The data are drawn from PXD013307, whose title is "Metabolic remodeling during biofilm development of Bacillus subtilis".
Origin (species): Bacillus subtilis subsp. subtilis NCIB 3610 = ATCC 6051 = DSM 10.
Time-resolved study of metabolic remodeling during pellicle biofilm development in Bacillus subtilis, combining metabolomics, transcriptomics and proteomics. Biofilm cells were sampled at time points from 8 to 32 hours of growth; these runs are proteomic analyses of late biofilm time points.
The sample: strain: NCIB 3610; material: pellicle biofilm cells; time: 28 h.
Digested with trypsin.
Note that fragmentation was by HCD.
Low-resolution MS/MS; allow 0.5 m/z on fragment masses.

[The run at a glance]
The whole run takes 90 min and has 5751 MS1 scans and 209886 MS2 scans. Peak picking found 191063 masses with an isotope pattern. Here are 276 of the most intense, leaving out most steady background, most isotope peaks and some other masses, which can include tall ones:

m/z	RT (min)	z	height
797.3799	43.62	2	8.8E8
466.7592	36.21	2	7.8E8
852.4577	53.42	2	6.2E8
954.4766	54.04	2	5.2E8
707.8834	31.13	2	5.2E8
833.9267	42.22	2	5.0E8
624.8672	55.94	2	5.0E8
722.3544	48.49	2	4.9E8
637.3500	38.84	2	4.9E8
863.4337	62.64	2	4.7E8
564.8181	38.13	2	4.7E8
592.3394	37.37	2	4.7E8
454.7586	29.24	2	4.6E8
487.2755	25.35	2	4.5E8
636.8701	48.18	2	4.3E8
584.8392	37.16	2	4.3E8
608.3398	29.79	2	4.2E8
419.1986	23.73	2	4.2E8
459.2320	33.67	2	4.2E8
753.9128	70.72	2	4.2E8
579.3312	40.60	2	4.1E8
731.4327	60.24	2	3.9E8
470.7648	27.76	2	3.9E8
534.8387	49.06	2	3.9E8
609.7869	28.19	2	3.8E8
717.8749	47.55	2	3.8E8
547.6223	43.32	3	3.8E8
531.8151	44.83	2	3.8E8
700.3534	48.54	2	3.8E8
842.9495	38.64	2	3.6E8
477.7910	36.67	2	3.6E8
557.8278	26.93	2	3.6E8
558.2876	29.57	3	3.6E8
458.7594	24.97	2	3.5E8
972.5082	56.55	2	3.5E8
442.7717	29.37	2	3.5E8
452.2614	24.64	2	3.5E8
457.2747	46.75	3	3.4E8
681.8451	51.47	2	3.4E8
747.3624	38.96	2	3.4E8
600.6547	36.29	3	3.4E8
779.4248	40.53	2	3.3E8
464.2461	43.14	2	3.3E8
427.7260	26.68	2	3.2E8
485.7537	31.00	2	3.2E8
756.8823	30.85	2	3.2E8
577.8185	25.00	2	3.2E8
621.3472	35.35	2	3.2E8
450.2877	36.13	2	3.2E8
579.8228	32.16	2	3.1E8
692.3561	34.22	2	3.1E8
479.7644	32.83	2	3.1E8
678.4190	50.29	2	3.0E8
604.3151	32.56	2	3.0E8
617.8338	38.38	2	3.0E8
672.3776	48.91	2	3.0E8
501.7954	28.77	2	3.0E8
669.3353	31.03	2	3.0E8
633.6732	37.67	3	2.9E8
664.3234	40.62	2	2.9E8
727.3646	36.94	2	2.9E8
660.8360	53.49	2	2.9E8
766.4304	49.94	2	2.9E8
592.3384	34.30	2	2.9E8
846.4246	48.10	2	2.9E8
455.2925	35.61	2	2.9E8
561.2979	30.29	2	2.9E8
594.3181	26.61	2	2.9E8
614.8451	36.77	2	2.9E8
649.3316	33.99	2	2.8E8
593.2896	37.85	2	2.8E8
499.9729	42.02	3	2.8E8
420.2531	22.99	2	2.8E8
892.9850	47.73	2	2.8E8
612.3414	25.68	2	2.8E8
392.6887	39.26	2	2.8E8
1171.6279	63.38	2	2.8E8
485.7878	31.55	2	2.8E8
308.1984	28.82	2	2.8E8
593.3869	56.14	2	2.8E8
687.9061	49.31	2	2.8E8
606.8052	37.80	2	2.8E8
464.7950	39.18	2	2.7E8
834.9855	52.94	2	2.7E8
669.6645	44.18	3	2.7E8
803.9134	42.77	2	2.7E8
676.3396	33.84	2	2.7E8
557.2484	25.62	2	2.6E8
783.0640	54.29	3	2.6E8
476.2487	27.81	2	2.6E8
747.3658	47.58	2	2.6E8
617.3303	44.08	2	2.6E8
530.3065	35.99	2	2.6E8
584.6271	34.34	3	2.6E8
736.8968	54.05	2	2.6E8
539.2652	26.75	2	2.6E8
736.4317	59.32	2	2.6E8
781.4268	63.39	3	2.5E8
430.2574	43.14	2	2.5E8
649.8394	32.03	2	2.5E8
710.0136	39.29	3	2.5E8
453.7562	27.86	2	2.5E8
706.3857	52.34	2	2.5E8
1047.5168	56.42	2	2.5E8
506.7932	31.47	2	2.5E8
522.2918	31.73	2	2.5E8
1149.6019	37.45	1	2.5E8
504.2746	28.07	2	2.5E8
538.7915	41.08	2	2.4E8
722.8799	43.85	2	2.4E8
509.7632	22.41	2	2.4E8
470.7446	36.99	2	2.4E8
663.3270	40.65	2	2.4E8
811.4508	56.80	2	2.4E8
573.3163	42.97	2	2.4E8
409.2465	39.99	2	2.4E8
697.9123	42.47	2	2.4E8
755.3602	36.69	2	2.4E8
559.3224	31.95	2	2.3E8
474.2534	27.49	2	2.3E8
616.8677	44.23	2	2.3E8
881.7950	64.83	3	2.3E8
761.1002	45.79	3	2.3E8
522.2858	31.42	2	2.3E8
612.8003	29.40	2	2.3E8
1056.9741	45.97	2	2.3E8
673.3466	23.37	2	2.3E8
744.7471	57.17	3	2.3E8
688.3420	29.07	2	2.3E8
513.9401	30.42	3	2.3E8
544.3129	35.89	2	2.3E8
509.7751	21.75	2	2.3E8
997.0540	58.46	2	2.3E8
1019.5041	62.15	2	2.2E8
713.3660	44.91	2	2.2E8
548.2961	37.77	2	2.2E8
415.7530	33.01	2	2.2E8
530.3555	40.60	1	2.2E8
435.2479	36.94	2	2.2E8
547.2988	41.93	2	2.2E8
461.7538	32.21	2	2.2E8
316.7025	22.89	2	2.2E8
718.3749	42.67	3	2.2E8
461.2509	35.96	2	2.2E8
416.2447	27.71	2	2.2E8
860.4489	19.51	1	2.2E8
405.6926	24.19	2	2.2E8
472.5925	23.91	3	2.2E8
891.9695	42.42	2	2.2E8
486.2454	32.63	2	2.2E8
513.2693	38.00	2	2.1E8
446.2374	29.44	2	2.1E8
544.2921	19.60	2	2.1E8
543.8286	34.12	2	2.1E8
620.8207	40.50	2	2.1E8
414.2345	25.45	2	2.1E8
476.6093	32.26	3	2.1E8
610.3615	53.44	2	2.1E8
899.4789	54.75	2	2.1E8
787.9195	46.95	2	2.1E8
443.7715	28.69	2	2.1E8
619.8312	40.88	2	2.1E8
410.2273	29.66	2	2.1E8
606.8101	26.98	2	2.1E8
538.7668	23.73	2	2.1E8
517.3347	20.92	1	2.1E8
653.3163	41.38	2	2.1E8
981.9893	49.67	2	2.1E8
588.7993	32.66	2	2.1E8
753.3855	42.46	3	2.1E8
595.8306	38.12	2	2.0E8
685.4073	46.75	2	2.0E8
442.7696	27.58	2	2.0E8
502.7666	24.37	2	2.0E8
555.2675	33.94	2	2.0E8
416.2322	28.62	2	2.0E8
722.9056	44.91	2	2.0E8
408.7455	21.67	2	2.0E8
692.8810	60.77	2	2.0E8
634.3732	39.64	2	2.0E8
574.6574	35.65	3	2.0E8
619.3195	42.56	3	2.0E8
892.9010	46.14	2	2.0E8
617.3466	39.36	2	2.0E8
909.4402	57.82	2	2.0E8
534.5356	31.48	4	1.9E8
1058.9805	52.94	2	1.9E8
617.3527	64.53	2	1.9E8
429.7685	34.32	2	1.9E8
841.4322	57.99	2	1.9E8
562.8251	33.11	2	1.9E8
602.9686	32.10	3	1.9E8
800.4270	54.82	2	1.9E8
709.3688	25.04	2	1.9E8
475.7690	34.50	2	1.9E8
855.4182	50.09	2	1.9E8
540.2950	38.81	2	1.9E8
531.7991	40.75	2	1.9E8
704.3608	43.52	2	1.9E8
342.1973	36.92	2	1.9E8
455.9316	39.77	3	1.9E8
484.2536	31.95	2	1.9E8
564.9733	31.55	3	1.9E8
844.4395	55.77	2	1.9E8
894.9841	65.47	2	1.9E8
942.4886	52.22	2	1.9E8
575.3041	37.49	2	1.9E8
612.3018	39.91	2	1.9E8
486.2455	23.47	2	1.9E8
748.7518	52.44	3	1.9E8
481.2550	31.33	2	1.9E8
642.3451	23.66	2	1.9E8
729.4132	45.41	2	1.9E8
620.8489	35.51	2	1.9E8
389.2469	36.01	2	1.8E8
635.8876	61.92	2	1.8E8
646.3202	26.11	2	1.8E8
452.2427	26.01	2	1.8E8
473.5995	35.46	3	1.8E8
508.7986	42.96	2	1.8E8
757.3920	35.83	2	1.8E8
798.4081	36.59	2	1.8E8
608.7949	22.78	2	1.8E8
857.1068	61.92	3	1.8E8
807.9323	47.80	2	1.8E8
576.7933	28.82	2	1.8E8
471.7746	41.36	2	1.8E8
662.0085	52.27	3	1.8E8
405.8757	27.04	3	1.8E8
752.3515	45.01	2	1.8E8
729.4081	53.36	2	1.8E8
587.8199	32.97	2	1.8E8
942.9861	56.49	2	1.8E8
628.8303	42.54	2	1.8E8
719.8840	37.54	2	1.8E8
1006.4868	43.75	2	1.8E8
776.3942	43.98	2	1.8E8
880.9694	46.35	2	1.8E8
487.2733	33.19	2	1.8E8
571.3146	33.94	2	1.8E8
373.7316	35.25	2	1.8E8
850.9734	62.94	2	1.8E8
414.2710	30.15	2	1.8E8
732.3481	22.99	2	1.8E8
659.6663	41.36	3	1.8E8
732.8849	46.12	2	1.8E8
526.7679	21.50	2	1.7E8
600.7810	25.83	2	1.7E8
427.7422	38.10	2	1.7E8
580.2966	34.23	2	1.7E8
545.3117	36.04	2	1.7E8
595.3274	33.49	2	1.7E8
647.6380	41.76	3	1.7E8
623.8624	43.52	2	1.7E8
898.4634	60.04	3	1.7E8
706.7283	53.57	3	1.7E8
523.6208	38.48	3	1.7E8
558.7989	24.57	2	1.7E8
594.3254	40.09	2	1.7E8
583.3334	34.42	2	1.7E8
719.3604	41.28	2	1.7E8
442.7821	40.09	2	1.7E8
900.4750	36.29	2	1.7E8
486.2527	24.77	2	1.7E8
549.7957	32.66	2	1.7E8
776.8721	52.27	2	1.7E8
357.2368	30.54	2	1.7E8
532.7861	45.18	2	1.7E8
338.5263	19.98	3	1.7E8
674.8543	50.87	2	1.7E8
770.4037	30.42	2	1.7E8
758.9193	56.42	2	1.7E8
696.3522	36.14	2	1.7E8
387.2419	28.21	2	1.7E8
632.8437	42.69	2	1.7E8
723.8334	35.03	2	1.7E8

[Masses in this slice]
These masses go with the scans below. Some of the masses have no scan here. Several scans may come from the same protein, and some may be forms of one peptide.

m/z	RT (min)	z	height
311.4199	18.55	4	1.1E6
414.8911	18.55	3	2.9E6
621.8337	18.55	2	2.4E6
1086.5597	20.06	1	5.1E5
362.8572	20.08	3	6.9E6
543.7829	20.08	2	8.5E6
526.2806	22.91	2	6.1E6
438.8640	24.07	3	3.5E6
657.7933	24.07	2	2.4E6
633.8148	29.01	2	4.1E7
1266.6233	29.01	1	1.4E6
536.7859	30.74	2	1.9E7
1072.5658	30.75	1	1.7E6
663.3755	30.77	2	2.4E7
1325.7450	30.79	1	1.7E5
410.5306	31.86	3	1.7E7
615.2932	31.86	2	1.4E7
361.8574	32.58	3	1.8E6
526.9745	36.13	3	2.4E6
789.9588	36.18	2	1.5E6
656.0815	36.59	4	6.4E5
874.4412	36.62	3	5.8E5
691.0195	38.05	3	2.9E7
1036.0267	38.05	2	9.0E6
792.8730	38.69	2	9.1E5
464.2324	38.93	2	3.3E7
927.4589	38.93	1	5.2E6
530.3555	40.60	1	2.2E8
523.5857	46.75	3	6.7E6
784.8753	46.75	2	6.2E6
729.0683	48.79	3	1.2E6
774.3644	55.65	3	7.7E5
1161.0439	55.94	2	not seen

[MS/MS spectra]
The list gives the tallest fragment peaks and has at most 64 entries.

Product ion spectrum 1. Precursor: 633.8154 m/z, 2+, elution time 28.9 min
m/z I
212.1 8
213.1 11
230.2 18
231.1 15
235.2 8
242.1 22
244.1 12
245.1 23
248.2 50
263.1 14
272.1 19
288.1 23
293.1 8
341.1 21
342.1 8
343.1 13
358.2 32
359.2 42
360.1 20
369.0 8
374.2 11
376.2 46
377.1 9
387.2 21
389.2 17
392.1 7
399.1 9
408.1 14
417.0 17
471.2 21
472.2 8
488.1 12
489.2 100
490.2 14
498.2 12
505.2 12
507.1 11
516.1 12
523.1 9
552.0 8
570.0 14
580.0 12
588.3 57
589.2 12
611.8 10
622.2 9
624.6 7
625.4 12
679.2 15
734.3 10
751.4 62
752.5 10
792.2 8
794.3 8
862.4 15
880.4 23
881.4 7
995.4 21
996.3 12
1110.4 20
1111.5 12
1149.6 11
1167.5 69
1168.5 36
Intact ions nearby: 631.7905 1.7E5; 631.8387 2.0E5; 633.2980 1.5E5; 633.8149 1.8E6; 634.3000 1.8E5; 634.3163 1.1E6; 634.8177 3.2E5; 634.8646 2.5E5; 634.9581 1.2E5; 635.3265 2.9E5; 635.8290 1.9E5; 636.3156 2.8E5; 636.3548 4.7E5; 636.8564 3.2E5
Peak identities:
ion	m/z
y2	248.2
y3	376.2
y4	489.2
y5	588.3
y6	751.4
y7	880.4
y8	995.4
y9	1110.4
y10	1167.5
b3	272.1
b4	387.2
b5	516.1
b6	679.2
y3-H2O	358.2
y4-H2O	471.2
y6-NH3	734.3
b4-H2O	369.0
a3	244.1
a5	488.1
y8 2+ or b5-H2O	498.2
p-H2O 2+	624.6
y3 iso1	377.1
y4 iso1	490.2
y5 iso1	589.2
y6 iso1	752.5
y7 iso1	881.4
y8 iso1	996.3
y9 iso1	1111.5
y10 iso1	1168.5
Suggested sequence: VGDDEYVLQTK
Certainty: 0.99
From: 4-deoxy-L-threo-5-hexosulose-uronate ketol-isomerase (kduI, P50843)

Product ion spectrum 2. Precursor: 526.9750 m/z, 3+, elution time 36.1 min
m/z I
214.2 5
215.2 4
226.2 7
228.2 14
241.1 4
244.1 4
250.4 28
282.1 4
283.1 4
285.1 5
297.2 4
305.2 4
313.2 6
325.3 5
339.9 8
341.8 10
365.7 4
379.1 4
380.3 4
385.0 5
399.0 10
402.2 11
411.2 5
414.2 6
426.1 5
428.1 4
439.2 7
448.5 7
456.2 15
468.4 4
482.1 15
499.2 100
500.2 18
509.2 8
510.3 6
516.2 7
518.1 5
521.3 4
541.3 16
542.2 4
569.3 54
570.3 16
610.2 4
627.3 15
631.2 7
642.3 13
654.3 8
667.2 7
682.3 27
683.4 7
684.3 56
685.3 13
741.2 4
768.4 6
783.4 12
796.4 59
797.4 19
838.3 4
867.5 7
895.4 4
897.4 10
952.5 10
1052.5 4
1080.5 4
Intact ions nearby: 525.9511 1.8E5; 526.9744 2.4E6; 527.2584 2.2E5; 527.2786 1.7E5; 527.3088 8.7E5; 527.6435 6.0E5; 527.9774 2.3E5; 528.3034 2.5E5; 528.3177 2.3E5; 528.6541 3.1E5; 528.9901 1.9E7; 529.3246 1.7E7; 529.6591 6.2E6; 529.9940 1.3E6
Peak identities:
ion	m/z
y4	402.2
y5	499.2
y5 2+	250.4
y6	627.3
y7	684.3
y8	783.4
y9	897.4
b4	456.2
b5	569.3
b5 2+	285.1
b6	682.3
b6 2+	341.8
b7	796.4
b8	895.4
b9	952.5
b10	1080.5
y5-NH3	482.1
y6-NH3	610.2
b3 or b7 2+	399.0
a5 or b10 2+	541.3
y5 iso1	500.2
b5 iso1	570.3
b6 iso1	683.4
y7 iso1	685.3
b7 iso1	797.4
Suggested sequence: REIGIINVGQPGAVR
Certainty: 0.99
From: 4-deoxy-L-threo-5-hexosulose-uronate ketol-isomerase (kduI, P50843)

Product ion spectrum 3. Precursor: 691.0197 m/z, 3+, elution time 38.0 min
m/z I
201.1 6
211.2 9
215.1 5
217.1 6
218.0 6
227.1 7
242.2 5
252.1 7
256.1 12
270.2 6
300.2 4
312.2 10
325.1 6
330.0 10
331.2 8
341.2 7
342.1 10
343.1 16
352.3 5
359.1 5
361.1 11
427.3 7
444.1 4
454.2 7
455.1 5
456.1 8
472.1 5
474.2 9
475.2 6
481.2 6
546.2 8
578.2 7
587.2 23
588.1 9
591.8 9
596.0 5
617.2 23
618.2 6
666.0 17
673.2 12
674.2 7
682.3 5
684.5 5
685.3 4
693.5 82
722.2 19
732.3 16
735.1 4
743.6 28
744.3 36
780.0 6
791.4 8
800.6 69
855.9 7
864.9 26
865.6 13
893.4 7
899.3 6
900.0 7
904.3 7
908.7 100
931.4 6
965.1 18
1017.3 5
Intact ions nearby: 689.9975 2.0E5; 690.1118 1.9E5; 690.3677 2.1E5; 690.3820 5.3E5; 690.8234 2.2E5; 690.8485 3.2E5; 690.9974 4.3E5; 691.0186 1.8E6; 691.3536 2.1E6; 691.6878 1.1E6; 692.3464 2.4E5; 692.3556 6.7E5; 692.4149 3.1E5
Peak identities:
ion	m/z
y5	546.2
y6	617.2
y7	732.3
y9	904.3
y10	1017.3
y11 2+	587.2
y13 2+	693.5
y14 2+	744.3
y15 2+	800.6
y16 2+	864.9
y17 2+	908.7
y18 2+	965.1
b3	256.1
b4	343.1
b5	472.1
b4-H2O	325.1
b5-H2O	454.2
y6 iso1	618.2
Suggested sequence: AALSELTPDRLGDDAASNVR
Certainty: 0.99
From: 4-deoxy-L-threo-5-hexosulose-uronate ketol-isomerase (kduI, P50843)

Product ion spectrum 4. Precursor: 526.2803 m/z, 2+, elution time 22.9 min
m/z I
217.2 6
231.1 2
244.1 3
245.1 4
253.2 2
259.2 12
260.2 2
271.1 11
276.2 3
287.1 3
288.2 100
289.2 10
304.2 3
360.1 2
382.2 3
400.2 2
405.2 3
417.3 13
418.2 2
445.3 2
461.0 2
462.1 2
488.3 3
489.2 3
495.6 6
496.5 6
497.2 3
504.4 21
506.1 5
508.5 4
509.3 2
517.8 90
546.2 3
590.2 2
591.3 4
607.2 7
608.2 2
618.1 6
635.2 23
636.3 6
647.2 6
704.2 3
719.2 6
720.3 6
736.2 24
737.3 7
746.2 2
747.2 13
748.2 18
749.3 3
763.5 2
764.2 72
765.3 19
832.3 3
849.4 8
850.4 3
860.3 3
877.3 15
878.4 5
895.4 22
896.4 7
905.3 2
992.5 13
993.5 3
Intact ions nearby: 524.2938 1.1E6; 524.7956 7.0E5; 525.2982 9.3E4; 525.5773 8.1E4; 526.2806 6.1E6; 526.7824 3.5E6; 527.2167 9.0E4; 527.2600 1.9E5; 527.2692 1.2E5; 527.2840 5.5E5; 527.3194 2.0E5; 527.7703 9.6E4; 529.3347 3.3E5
Peak identities:
ion	m/z
y2	288.2
y3	417.3
y4	546.2
y5	647.2
y6	748.2
y7	895.4
b2	304.2
b3	405.2
b4	506.1
b5	635.2
b6	764.2
b7	877.3
y2-NH3	271.1
y3-NH3	400.2
b2-NH3	287.1
b6-H2O	746.2
b6-NH3	747.2
b7-NH3	860.3
a5	607.2
a6	736.2
a7	849.4
y3 iso1	418.2
b5 iso1	636.3
y6 iso1	749.3
b6 iso1	765.3
y7 iso1	896.4
Suggested sequence: RFTTEELR
Certainty: 0.99
From: 4-deoxy-L-threo-5-hexosulose-uronate ketol-isomerase (kduI, P50843)

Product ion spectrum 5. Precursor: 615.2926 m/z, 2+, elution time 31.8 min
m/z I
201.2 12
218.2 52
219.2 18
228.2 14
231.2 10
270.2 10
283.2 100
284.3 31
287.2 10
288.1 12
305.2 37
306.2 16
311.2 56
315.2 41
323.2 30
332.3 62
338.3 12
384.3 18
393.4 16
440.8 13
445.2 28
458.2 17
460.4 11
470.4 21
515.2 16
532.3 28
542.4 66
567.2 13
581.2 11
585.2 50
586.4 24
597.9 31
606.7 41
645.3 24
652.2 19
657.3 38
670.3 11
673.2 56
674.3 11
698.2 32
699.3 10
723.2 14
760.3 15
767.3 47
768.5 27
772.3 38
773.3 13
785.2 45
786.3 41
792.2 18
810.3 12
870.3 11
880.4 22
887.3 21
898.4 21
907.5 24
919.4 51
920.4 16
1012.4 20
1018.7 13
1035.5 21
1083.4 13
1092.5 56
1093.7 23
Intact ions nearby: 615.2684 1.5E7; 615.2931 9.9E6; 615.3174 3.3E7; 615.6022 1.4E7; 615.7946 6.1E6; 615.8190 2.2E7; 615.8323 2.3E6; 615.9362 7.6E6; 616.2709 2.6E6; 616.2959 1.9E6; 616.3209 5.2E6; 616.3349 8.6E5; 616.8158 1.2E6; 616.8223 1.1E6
Peak identities:
ion	m/z
y4	515.2
y6	673.2
y7	772.3
y8	919.4
y8 2+	460.4
b2	311.2
b3	458.2
b9	1083.4
y6 iso1	674.3
y7 iso1	773.3
y8 iso1	920.4
Suggested sequence: FYFVSAC[Carbamidomethyl]AHK
Certainty: 0.99
From: 4-deoxy-L-threo-5-hexosulose-uronate ketol-isomerase (kduI, P50843)

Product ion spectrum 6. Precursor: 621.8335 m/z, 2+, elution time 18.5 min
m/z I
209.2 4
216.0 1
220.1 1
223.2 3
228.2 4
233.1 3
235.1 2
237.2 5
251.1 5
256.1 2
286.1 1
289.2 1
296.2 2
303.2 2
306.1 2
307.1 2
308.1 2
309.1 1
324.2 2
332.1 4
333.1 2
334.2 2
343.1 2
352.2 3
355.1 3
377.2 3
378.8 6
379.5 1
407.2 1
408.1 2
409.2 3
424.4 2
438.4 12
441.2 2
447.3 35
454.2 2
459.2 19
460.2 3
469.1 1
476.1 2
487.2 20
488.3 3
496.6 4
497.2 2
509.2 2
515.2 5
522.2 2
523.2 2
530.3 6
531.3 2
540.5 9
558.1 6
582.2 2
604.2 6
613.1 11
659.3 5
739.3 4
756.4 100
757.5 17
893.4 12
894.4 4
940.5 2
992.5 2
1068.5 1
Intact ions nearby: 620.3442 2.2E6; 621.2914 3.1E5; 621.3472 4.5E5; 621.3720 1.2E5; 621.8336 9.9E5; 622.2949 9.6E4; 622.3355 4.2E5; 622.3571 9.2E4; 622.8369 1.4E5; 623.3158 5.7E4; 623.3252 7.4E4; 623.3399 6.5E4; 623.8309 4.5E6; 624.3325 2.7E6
Peak identities:
ion	m/z
y2	303.2
y4	530.3
y5	659.3
y6	756.4
y6 2+	378.8
y7	893.4
y7 2+	447.3
y9 2+	540.5
b2	251.1
b4	487.2
b8	940.5
b9	1068.5
y6-NH3	739.3
y7-H2O 2+	438.4
b2-H2O	233.1
b3-H2O	332.1
a2	223.2
a4	459.2
p-H2O 2+	613.1
b4 iso1	488.3
y4 iso1	531.3
y6 iso1	757.5
y7 iso1	894.4
Suggested sequence: YSVHPEQVKR
Certainty: 0.99
From: 4-deoxy-L-threo-5-hexosulose-uronate ketol-isomerase (kduI, P50843)

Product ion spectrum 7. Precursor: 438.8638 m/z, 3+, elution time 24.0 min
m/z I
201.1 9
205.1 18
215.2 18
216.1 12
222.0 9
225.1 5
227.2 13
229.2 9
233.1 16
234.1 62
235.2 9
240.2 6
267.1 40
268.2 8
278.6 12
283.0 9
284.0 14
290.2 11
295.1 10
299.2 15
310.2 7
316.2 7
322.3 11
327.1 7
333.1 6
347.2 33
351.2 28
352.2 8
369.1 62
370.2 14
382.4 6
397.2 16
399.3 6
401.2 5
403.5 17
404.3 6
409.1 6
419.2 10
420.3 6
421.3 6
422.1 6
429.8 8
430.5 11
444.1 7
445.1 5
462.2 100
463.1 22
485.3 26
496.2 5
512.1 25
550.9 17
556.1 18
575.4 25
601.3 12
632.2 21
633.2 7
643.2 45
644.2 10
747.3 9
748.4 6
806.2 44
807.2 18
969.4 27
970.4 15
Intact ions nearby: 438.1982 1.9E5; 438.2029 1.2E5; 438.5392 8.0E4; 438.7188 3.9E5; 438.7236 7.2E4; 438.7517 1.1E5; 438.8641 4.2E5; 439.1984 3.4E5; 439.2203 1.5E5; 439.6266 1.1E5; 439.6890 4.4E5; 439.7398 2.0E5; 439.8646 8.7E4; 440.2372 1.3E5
Peak identities:
ion	m/z
y2	290.2
y3	419.2
y4	556.1
y4 2+	278.6
y5	643.2
y5 2+	322.3
y6	806.2
y6 2+	403.5
y7	969.4
y7 2+	485.3
y8 2+	550.9
y9 2+	601.3
b2	215.2
y5 iso1	644.2
y6 iso1	807.2
y7 iso1	970.4
Suggested sequence: LTMYYSHEDR
Certainty: 0.99
From: 4-deoxy-L-threo-5-hexosulose-uronate ketol-isomerase (kduI, P50843)

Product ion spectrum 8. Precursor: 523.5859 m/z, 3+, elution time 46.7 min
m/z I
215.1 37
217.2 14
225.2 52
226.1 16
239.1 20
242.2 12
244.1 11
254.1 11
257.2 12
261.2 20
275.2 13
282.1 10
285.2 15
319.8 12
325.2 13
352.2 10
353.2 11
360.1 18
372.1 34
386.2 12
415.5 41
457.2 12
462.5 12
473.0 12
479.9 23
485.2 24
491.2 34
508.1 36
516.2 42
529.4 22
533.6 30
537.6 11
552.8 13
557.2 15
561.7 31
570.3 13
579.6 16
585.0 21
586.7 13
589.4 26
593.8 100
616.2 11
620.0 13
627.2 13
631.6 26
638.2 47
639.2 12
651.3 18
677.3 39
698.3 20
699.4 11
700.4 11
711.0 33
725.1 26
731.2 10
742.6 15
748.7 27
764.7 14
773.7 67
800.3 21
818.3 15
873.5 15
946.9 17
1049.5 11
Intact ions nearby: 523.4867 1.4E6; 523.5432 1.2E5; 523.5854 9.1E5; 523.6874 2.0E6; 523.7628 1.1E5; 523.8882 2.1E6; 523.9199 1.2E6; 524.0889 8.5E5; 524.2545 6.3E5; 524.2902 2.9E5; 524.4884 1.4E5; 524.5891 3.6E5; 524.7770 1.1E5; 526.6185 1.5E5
Peak identities:
ion	m/z
y2	261.2
y4	491.2
y5	638.2
y5 2+	319.8
b2	225.2
b3	372.1
b4	485.2
b5	616.2
b7	818.3
y2-NH3	244.1
b7-H2O	800.3
a4 or b8-H2O 2+	457.2
y5 iso1	639.2
Suggested sequence: SHFLMDSLFTENK
Certainty: 0.99
From: 4-deoxy-L-threo-5-hexosulose-uronate ketol-isomerase (kduI, P50843)

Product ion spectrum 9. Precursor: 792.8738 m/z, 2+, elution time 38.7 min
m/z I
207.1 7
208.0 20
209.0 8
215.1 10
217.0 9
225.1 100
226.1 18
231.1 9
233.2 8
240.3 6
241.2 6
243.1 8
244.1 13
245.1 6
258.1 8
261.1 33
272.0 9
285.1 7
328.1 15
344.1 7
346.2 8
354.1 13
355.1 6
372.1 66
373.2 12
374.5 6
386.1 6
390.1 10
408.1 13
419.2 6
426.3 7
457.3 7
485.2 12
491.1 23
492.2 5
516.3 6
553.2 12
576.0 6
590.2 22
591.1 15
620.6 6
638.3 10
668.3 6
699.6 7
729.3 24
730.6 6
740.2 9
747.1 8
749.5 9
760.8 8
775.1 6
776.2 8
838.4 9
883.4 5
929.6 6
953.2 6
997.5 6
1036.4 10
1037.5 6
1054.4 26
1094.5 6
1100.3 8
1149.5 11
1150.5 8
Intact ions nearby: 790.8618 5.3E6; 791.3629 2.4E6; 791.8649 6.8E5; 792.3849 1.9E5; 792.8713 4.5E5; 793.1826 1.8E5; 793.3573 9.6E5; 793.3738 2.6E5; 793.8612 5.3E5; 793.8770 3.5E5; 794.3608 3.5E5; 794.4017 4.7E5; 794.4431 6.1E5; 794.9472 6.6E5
Against scan 8, this peptide measures about 16.00 Da heavier. Recurring here: that scan's b2, b3, b4, y2, y4 and y5.
Peak identities:
ion	m/z
y2	261.1
y3	390.1
y4	491.1
y5	638.3
y7	838.4
y9	1100.3
y12 2+	749.5
b2	225.1
b3	372.1
b4	485.2
b9	1094.5
y2-H2O	243.1
y2-NH3	244.1
b2-H2O	207.1
b2-NH3	208.0
b3-H2O	354.1
b6-H2O	729.3
a3	344.1
a4	457.3
y4 iso1	492.2
Suggested sequence: SHFLM[Oxidation]DSLFTENK
Certainty: 0.99
From: 4-deoxy-L-threo-5-hexosulose-uronate ketol-isomerase (kduI, P50843)

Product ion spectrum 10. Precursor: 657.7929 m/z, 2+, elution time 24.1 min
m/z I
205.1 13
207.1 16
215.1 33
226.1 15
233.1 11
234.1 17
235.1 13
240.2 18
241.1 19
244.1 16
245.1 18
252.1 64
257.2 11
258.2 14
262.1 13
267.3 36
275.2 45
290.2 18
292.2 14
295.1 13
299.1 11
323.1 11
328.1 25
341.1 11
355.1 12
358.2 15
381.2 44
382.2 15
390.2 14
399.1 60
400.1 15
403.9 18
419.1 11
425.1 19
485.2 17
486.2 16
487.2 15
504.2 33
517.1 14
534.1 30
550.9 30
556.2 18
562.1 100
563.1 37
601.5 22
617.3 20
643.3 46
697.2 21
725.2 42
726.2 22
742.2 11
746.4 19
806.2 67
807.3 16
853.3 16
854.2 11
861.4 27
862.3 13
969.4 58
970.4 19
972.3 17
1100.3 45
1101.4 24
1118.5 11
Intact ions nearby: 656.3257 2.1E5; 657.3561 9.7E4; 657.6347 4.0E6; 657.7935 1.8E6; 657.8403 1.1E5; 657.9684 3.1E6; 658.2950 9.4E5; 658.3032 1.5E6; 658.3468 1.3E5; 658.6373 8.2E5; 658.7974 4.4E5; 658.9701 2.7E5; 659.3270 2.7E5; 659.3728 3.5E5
Same neutral mass as scan 7, at another charge and at about the same time. Recurring here: scan 7's y3, y4, y5, y6, y6 2+, y7, y7 2+ and y8 2+.
Peak identities:
ion	m/z
y2	290.2
y3	419.1
y4	556.2
y5	643.3
y6	806.2
y6 2+	403.9
y7	969.4
y7 2+	485.2
y8	1100.3
y8 2+	550.9
b2	215.1
b3-H2O	328.1
y6 iso1	807.3
y7 iso1	970.4
y8 iso1	1101.4
Suggested sequence: LTMYYSHEDR
Certainty: 0.99
From: 4-deoxy-L-threo-5-hexosulose-uronate ketol-isomerase (kduI, P50843)

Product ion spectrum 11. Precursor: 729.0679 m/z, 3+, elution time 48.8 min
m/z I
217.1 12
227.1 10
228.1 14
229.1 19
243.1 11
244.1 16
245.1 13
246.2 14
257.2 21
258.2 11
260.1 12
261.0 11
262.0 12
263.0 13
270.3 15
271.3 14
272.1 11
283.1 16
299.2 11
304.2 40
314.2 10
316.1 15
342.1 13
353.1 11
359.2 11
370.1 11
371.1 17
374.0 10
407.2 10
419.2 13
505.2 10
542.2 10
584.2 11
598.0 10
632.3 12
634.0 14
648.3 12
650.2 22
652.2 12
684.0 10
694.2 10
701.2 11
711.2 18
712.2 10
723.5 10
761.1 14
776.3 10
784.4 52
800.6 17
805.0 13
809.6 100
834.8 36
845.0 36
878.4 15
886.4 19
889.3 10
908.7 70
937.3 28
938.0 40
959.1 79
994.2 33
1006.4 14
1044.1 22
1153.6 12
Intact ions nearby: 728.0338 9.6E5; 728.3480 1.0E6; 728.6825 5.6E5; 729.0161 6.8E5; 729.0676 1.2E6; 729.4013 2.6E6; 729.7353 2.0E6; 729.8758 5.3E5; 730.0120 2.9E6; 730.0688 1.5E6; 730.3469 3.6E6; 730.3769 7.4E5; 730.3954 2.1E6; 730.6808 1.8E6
Peak identities:
ion	m/z
y2	260.1
y3	407.2
y6	650.2
y8	878.4
y9	1006.4
y14 2+	761.1
y15 2+	809.6
y16 2+	845.0
y18 2+	908.7
y19 2+	938.0
y20 2+	994.2
b15 2+	711.2
y6-H2O	632.3
Suggested sequence: VVIGGAAPGQSELKLDAGDFLK
Certainty: 0.99
From: 4-deoxy-L-threo-5-hexosulose-uronate ketol-isomerase (kduI, P50843)

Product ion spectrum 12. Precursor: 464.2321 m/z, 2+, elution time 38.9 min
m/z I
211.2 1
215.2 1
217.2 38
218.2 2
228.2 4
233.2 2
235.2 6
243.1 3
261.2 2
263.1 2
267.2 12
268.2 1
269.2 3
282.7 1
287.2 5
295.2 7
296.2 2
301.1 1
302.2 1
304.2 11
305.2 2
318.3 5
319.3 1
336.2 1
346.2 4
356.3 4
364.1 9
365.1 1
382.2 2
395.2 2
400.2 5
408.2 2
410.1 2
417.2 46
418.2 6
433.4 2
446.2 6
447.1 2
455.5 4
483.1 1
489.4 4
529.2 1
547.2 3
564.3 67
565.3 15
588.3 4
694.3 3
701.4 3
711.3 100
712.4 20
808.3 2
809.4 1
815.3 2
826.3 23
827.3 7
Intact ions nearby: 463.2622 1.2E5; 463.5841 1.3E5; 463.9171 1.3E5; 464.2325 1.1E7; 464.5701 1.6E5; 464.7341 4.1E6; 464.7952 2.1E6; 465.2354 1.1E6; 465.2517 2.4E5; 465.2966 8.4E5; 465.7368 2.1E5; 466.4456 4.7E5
Peak identities:
ion	m/z
y2	304.2
y3	417.2
y4	564.3
y5	711.3
y5 2+	356.3
y6	826.3
b2	217.2
b3	364.1
y3-NH3	400.2
y4-NH3	547.2
y5-NH3	694.3
y6-H2O	808.3
b3-H2O	346.2
b3 iso1	365.1
y3 iso1	418.2
y4 iso1	565.3
y5 iso1	712.4
y6 iso1	827.3
Suggested sequence: TDFFLER
Certainty: 0.99
From: 4-deoxy-L-threo-5-hexosulose-uronate ketol-isomerase (kduI, P50843)

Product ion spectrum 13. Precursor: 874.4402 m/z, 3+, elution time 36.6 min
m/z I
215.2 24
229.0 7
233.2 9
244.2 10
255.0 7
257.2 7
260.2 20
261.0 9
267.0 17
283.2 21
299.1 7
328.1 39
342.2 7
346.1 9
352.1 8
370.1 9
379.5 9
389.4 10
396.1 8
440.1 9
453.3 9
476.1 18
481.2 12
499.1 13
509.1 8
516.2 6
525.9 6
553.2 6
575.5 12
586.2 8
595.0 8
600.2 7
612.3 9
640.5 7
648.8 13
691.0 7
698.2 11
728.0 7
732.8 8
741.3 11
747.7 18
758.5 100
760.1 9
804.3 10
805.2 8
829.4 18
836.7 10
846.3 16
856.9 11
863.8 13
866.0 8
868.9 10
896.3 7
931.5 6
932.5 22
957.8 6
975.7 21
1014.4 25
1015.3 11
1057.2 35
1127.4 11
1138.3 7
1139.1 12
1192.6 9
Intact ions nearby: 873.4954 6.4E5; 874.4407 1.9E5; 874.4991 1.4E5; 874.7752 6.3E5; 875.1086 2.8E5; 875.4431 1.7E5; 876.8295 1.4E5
Against scan 10, the neutral mass is about 1306.73 Da heavier. Shared peaks include scan 10's b2. Moved by the same mass, divided by the ion's charge: scan 10's y6 2+ to 1057.2 (y20 2+ here), y7 2+ to 1138.3 (y21 2+ here).
Peak identities:
ion	m/z
y2	260.2
y3	389.4
y4	476.1
y7	758.5
y8	829.4
y11	1014.4
y12	1127.4
y17 2+	863.8
y19 2+	975.7
y20 2+	1057.2
y21 2+	1138.3
b2	215.2
b3	346.1
b4	509.1
b7	896.3
b10 2+	648.8
b11 2+	698.2
b12 2+	747.7
b13 2+	804.3
y5-H2O	586.2
b3-H2O	328.1
y11 iso1	1015.3
Suggested sequence: LTMYYSHEDRVVIGGAAPGQSELK
Certainty: 0.99
From: 4-deoxy-L-threo-5-hexosulose-uronate ketol-isomerase (kduI, P50843)

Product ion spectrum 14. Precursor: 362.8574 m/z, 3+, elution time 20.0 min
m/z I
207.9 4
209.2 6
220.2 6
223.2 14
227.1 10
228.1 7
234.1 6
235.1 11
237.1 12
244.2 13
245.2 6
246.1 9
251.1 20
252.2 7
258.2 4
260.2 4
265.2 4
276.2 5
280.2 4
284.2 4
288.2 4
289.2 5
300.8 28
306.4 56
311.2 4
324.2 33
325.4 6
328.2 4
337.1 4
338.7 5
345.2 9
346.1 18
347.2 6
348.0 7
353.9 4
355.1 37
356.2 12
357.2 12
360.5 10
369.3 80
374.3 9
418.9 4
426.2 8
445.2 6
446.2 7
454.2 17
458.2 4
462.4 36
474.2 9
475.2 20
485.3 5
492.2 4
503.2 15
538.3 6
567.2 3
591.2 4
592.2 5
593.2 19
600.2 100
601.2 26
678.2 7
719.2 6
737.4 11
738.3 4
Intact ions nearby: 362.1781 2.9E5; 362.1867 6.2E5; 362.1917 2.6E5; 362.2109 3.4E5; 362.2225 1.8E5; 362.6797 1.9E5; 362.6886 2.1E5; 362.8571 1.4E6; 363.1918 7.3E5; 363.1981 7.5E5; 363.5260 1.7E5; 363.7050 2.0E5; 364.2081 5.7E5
Relative to scan 6, the neutral mass is about 156.10 Da lighter. The peaks in common include that scan's b2. Shifted by that mass, divided by the ion's charge: scan 6's y4 to 374.3 (y3 here), y5 to 503.2 (y4 here), y6 to 600.2 (y5 here), y6 2+ to 300.8 (y5 2+ here), y7 to 737.4 (y6 here).
Peak identities:
ion	m/z
y2	246.1
y3	374.3
y4	503.2
y5	600.2
y5 2+	300.8
y6	737.4
y6 2+	369.3
y8 2+	462.4
b2	251.1
b4 2+	244.2
b4-H2O 2+	235.1
a2	223.2
y5 iso1	601.2
y6 iso1	738.3
Suggested sequence: YSVHPEQVK
Certainty: 0.99
From: 4-deoxy-L-threo-5-hexosulose-uronate ketol-isomerase (kduI, P50843)

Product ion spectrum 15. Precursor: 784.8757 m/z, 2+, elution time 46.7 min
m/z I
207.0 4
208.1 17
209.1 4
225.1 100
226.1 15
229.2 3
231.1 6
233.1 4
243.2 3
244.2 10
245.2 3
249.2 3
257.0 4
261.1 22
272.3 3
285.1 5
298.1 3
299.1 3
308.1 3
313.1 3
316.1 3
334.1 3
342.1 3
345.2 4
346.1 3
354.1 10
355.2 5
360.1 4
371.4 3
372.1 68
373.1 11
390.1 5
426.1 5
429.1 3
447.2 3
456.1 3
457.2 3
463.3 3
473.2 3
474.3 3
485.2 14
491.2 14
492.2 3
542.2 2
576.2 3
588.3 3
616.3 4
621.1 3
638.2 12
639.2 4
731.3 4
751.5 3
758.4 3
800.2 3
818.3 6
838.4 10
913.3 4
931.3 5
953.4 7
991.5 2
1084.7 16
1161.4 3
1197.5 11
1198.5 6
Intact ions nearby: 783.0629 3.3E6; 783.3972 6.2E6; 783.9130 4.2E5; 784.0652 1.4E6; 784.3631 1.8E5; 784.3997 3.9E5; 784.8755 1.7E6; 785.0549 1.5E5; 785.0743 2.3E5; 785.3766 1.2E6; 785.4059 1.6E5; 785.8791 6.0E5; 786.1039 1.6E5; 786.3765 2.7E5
Same neutral mass as scan 8, at another charge and at about the same time. Recurring here: that scan's b2, b3, b4, b5, b7, y2, y4 and y5.
Peak identities:
ion	m/z
y2	261.1
y3	390.1
y4	491.2
y5	638.2
y6	751.5
y7	838.4
y8	953.4
y10	1197.5
b2	225.1
b3	372.1
b4	485.2
b5	616.3
b6	731.3
b7	818.3
y2-H2O	243.2
y2-NH3	244.2
y4-H2O	473.2
b2-H2O	207.0
b2-NH3	208.1
b3-H2O	354.1
b8-H2O	913.3
b10-H2O	1161.4
a4	457.2
a5	588.3
y4 iso1	492.2
y5 iso1	639.2
y10 iso1	1198.5
Suggested sequence: SHFLMDSLFTENK
Certainty: 0.99
From: 4-deoxy-L-threo-5-hexosulose-uronate ketol-isomerase (kduI, P50843)

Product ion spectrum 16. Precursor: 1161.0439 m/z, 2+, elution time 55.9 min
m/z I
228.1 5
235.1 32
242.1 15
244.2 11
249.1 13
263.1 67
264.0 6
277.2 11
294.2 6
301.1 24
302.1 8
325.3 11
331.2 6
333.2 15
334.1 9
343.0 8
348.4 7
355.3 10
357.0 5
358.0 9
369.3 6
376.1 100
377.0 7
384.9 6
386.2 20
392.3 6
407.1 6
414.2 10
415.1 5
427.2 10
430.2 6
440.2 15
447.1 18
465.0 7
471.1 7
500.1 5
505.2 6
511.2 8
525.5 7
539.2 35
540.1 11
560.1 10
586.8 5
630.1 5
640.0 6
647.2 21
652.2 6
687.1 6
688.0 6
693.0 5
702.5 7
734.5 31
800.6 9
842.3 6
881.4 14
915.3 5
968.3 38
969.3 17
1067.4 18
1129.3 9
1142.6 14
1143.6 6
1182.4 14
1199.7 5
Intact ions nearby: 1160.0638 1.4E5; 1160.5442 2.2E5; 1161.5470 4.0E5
Peak identities:
ion	m/z
y3	333.2
y4	447.1
y5	560.1
y6	647.2
y7	734.5
y8	881.4
y9	968.3
y10	1067.4
y11	1182.4
b2	263.1
b3	376.1
b4	539.2
b5	652.2
y4-NH3	430.2
y6-NH3	630.1
b3-H2O	358.0
a2	235.1
a4	511.2
b3 iso1	377.0
b4 iso1	540.1
y9 iso1	969.3
Suggested sequence: DFLYIGMGNQDVSFSSLNGEK
Certainty: 0.99
From: 4-deoxy-L-threo-5-hexosulose-uronate ketol-isomerase (kduI, P50843)

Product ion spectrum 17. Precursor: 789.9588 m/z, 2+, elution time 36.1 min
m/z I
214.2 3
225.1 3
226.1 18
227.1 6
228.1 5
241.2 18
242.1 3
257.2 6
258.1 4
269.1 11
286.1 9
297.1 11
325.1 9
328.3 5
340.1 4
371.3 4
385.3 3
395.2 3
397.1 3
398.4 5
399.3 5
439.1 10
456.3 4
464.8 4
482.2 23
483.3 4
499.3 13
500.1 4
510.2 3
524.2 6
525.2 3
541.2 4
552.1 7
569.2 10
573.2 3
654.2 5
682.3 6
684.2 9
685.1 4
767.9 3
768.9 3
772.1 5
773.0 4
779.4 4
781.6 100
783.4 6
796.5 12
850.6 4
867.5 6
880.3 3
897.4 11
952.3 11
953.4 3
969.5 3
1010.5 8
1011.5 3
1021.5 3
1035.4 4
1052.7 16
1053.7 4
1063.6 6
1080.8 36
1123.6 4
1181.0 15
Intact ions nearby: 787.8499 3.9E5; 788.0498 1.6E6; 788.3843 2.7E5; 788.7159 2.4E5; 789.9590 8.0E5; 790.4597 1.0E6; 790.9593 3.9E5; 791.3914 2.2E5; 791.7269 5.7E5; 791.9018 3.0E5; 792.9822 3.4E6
Same neutral mass as scan 2, in a different charge state and at about the same time. Shared peaks include that scan's b6, b7, b9, b10, y5, y7, y8 and y9.
Peak identities:
ion	m/z
y5	499.3
y7	684.2
y8	783.4
y9	897.4
y10	1010.5
y11	1123.6
b2	286.1
b4	456.3
b5	569.2
b6	682.3
b7	796.5
b9	952.3
b10	1080.8
y2-NH3	257.2
y4-NH3	385.3
y5-NH3	482.2
y9-NH3	880.3
b2-NH3	269.1
b4-NH3	439.1
b7-NH3	779.4
b10-NH3	1063.6
a3	371.3
a5	541.2
a8	867.5
y5-NH3 iso1	483.3
y5 iso1	500.1
y7 iso1	685.1
b9 iso1	953.4
y10 iso1	1011.5
Suggested sequence: REIGIINVGQPGAVR
Certainty: 0.99
From: 4-deoxy-L-threo-5-hexosulose-uronate ketol-isomerase (kduI, P50843)

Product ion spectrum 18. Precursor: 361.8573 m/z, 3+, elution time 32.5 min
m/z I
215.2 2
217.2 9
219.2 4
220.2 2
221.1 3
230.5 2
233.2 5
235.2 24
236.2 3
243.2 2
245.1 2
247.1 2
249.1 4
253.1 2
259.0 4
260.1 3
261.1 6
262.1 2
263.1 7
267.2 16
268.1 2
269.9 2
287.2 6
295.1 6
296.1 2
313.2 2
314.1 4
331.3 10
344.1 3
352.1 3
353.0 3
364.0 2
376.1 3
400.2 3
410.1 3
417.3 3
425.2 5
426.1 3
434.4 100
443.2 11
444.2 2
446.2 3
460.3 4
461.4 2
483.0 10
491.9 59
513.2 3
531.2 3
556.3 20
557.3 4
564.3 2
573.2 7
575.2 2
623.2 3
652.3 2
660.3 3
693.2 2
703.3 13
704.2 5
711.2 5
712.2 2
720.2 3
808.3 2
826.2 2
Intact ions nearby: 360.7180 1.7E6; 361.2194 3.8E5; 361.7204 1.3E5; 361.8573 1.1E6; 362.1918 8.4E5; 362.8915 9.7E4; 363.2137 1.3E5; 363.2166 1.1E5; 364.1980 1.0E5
Compared with scan 12, this peptide measures about 156.10 Da heavier. Recurring here: that scan's b2. Moved by the same mass, divided by the ion's charge: scan 12's y2 to 460.3 (y3 here), y5 2+ to 434.4 (y6 2+ here).
Peak identities:
ion	m/z
y2	331.3
y3	460.3
y4 2+	287.2
y6 2+	434.4
y7 2+	491.9
b2	217.2
y3-NH3	443.2
y4-NH3	556.3
y7-H2O 2+	483.0
y3-NH3 iso1	444.2
y4-NH3 iso1	557.3
Suggested sequence: TDFFLERR
Certainty: 0.95
From: 4-deoxy-L-threo-5-hexosulose-uronate ketol-isomerase (kduI, P50843)

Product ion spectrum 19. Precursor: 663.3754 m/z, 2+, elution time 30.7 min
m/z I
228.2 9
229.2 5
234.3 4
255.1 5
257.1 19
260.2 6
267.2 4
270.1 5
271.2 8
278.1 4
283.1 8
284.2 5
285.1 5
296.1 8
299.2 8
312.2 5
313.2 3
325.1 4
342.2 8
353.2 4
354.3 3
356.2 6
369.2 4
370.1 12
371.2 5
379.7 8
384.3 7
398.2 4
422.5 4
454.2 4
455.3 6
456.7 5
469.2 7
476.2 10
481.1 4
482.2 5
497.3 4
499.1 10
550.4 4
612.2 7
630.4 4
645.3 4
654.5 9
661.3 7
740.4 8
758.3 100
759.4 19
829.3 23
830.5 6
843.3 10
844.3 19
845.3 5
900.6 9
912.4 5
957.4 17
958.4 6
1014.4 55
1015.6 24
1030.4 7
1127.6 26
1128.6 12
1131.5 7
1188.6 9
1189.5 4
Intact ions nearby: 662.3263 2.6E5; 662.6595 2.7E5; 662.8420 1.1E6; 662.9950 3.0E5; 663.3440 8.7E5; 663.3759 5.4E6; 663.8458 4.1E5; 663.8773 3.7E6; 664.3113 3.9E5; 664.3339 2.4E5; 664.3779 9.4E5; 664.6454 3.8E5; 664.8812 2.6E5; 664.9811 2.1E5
Compared with scan 13, this peptide measures about 1295.56 Da lighter. The peaks in common include that scan's y2, y4, y7, y8, y11 and y12.
Peak identities:
ion	m/z
y2	260.2
y4	476.2
y6	661.3
y7	758.3
y7 2+	379.7
y8	829.3
y9	900.6
y10	957.4
y11	1014.4
y12	1127.6
b3	312.2
b4	369.2
b6	497.3
y7-H2O	740.4
b7-H2O	550.4
a5	398.2
a6	469.2
p-H2O 2+	654.5
y7 iso1	759.4
y8 iso1	830.5
y10 iso1	958.4
y11 iso1	1015.6
y12 iso1	1128.6
Suggested sequence: VVIGGAAPGQSELK
Certainty: 0.99
From: 4-deoxy-L-threo-5-hexosulose-uronate ketol-isomerase (kduI, P50843)

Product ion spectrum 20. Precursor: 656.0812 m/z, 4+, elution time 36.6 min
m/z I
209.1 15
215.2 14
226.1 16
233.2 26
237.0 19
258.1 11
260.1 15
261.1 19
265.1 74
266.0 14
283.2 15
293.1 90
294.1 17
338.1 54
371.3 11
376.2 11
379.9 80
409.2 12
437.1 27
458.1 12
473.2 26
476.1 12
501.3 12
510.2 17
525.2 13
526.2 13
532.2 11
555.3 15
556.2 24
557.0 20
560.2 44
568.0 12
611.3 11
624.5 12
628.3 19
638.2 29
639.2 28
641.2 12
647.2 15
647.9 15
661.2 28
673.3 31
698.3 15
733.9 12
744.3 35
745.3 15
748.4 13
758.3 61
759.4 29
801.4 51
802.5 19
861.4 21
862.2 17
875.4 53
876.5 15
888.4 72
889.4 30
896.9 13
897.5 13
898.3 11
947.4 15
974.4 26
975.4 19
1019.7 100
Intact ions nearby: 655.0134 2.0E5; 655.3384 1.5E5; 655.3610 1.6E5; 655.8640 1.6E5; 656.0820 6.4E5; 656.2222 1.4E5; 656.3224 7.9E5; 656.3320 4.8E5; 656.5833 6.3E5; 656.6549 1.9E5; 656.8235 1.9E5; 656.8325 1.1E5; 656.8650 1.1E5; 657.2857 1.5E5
Same neutral mass as scan 13, in a different charge state and at about the same time. The peaks in common include scan 13's b2, b11 2+, y2, y4 and y7.
Peak identities:
ion	m/z
y2	260.1
y4	476.1
y6	661.2
y7	758.3
b2	215.2
b11 2+	698.3
b15 2+	861.4
b16 2+	896.9
b19 3+	673.3
y7 iso1	759.4
Suggested sequence: LTMYYSHEDRVVIGGAAPGQSELK
Certainty: 0.99
From: 4-deoxy-L-threo-5-hexosulose-uronate ketol-isomerase (kduI, P50843)

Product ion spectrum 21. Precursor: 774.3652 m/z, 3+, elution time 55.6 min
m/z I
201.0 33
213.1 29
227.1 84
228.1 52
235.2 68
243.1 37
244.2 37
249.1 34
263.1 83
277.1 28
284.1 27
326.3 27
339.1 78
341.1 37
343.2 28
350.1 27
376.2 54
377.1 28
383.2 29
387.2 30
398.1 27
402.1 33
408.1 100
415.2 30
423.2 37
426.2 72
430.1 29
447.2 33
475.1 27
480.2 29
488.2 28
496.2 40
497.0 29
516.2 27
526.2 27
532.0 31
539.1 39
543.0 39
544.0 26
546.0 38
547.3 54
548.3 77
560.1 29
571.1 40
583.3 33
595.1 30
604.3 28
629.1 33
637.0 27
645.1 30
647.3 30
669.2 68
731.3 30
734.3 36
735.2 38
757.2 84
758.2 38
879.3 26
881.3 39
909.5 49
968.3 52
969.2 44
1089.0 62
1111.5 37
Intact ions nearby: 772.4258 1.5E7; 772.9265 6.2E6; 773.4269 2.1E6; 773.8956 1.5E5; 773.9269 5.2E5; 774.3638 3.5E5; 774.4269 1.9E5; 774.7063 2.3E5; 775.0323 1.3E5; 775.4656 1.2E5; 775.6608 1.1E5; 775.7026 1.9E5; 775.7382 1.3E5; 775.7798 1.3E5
Same neutral mass as scan 16, in a different charge state and at about the same time. The peaks in common include that scan's b3, b4, y4, y5, y6, y7, y8 and y9.
Peak identities:
ion	m/z
y4	447.2
y5	560.1
y6	647.3
y7	734.3
y8	881.3
y9	968.3
b2	263.1
b3	376.2
b4	539.1
y4-NH3	430.1
b8-H2O	879.3
Suggested sequence: DFLYIGMGNQDVSFSSLNGEK
Certainty: 0.90
From: 4-deoxy-L-threo-5-hexosulose-uronate ketol-isomerase (kduI, P50843)

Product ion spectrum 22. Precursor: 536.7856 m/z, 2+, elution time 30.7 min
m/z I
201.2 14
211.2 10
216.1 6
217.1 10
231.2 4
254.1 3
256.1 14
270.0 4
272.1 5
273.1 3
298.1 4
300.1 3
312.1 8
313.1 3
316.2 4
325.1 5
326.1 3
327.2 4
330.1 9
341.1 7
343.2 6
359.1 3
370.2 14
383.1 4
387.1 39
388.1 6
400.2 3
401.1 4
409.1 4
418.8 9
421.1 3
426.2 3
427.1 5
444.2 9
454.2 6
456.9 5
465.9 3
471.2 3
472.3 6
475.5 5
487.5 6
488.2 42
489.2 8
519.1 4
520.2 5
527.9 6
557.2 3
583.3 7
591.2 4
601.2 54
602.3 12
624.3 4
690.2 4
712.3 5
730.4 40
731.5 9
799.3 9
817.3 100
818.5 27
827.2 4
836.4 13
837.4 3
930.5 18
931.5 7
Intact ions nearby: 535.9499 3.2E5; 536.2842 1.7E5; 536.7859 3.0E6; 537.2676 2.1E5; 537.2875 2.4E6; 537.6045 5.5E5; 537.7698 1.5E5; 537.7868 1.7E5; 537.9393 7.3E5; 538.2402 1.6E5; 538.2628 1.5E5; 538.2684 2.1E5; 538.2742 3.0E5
Relative to scan 3, the neutral mass is about 998.48 Da lighter. Recurring here: that scan's b3, b4 and b5. Moved by the same mass, divided by the ion's charge: scan 3's y17 2+ to 409.1 (y7 2+ here).
Peak identities:
ion	m/z
y3	387.1
y4	488.2
y5	601.2
y6	730.4
y7	817.3
y7 2+	409.1
y8	930.5
b3	256.1
b4	343.2
b5	472.3
y2-H2O	272.1
y3-NH3	370.2
y4-NH3	471.2
y5-H2O	583.3
y6-H2O	712.3
y7-H2O	799.3
b4-H2O	325.1
b5-H2O	454.2
a5	444.2
y3 iso1	388.1
y4 iso1	489.2
y5 iso1	602.3
y6 iso1	731.5
y7 iso1	818.5
y8 iso1	931.5
Suggested sequence: AALSELTPDR
Certainty: 0.99
From: 4-deoxy-L-threo-5-hexosulose-uronate ketol-isomerase (kduI, P50843)

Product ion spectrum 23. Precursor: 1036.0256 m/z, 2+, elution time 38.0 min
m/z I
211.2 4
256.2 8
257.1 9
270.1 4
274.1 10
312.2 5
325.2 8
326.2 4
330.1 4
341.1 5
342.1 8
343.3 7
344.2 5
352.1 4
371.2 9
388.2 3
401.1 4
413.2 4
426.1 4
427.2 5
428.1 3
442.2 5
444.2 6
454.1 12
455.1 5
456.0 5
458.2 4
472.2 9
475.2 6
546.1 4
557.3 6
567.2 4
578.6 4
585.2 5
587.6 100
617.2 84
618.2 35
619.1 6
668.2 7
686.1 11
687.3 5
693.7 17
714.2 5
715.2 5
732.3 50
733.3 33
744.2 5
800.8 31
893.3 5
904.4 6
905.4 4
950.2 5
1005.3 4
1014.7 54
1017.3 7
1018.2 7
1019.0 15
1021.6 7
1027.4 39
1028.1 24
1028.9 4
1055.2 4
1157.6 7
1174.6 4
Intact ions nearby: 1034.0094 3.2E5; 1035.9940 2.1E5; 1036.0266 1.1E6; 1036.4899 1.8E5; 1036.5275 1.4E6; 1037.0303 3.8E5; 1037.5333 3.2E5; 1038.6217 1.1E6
The same neutral mass as scan 3, in a different charge state and at about the same time. Shared peaks include that scan's y5, y6, y7, y9, y10, y11 2+, y13 2+ and y15 2+.
Peak identities:
ion	m/z
y2	274.1
y3	388.2
y4	475.2
y5	546.1
y6	617.2
y7	732.3
y9	904.4
y10	1017.3
y11 2+	587.6
y13 2+	693.7
y15 2+	800.8
b3	256.2
b5	472.2
b6	585.2
b7	686.1
y2-NH3	257.1
y3-NH3	371.2
y4-NH3	458.2
y7-H2O	714.2
b4-H2O	325.2
b5-H2O	454.1
b6-H2O	567.2
b7-H2O	668.2
a5	444.2
a6	557.3
p-H2O 2+	1027.4
b5-H2O iso1	455.1
y6 iso1	618.2
Suggested sequence: AALSELTPDRLGDDAASNVR
Certainty: 0.99
From: 4-deoxy-L-threo-5-hexosulose-uronate ketol-isomerase (kduI, P50843)

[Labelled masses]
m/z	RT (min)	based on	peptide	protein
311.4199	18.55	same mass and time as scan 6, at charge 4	YSVHPEQVKR	kduI
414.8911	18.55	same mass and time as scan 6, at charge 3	YSVHPEQVKR	kduI
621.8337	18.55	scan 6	YSVHPEQVKR	kduI
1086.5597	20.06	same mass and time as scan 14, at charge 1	YSVHPEQVK	kduI
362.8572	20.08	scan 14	YSVHPEQVK	kduI
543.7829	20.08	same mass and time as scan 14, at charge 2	YSVHPEQVK	kduI
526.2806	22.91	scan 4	RFTTEELR	kduI
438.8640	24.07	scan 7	LTMYYSHEDR	kduI
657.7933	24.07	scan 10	LTMYYSHEDR	kduI
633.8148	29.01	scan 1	VGDDEYVLQTK	kduI
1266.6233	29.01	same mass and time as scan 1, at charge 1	VGDDEYVLQTK	kduI
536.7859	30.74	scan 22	AALSELTPDR	kduI
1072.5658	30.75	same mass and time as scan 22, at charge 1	AALSELTPDR	kduI
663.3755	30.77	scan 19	VVIGGAAPGQSELK	kduI
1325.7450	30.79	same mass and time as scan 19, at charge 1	VVIGGAAPGQSELK	kduI
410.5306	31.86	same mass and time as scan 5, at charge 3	FYFVSAC[Carbamidomethyl]AHK	kduI
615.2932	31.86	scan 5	FYFVSAC[Carbamidomethyl]AHK	kduI
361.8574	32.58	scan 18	TDFFLERR	kduI
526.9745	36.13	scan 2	REIGIINVGQPGAVR	kduI
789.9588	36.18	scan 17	REIGIINVGQPGAVR	kduI
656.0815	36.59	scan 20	LTMYYSHEDRVVIGGAAPGQSELK	kduI
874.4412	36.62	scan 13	LTMYYSHEDRVVIGGAAPGQSELK	kduI
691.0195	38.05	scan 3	AALSELTPDRLGDDAASNVR	kduI
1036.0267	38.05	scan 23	AALSELTPDRLGDDAASNVR	kduI
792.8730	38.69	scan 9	SHFLM[Oxidation]DSLFTENK	kduI
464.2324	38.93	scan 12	TDFFLER	kduI
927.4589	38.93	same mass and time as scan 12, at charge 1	TDFFLER	kduI
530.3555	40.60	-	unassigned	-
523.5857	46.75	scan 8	SHFLMDSLFTENK	kduI
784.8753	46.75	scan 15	SHFLMDSLFTENK	kduI
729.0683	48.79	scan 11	VVIGGAAPGQSELKLDAGDFLK	kduI
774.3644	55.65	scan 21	DFLYIGMGNQDVSFSSLNGEK	kduI
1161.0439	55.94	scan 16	DFLYIGMGNQDVSFSSLNGEK	kduI

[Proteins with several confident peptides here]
- Scans 1, 2, 3, 4, 5, 6, 7, 8, 9, 10, 11, 12, 13, 14, 15, 16, 17, 18, 19, 20, 21, 22 and 23: 16 peptides of 4-deoxy-L-threo-5-hexosulose-uronate ketol-isomerase (kduI, P50843). These scans cover residues 5-120, 123-132 and 139-158 of its 275 residues.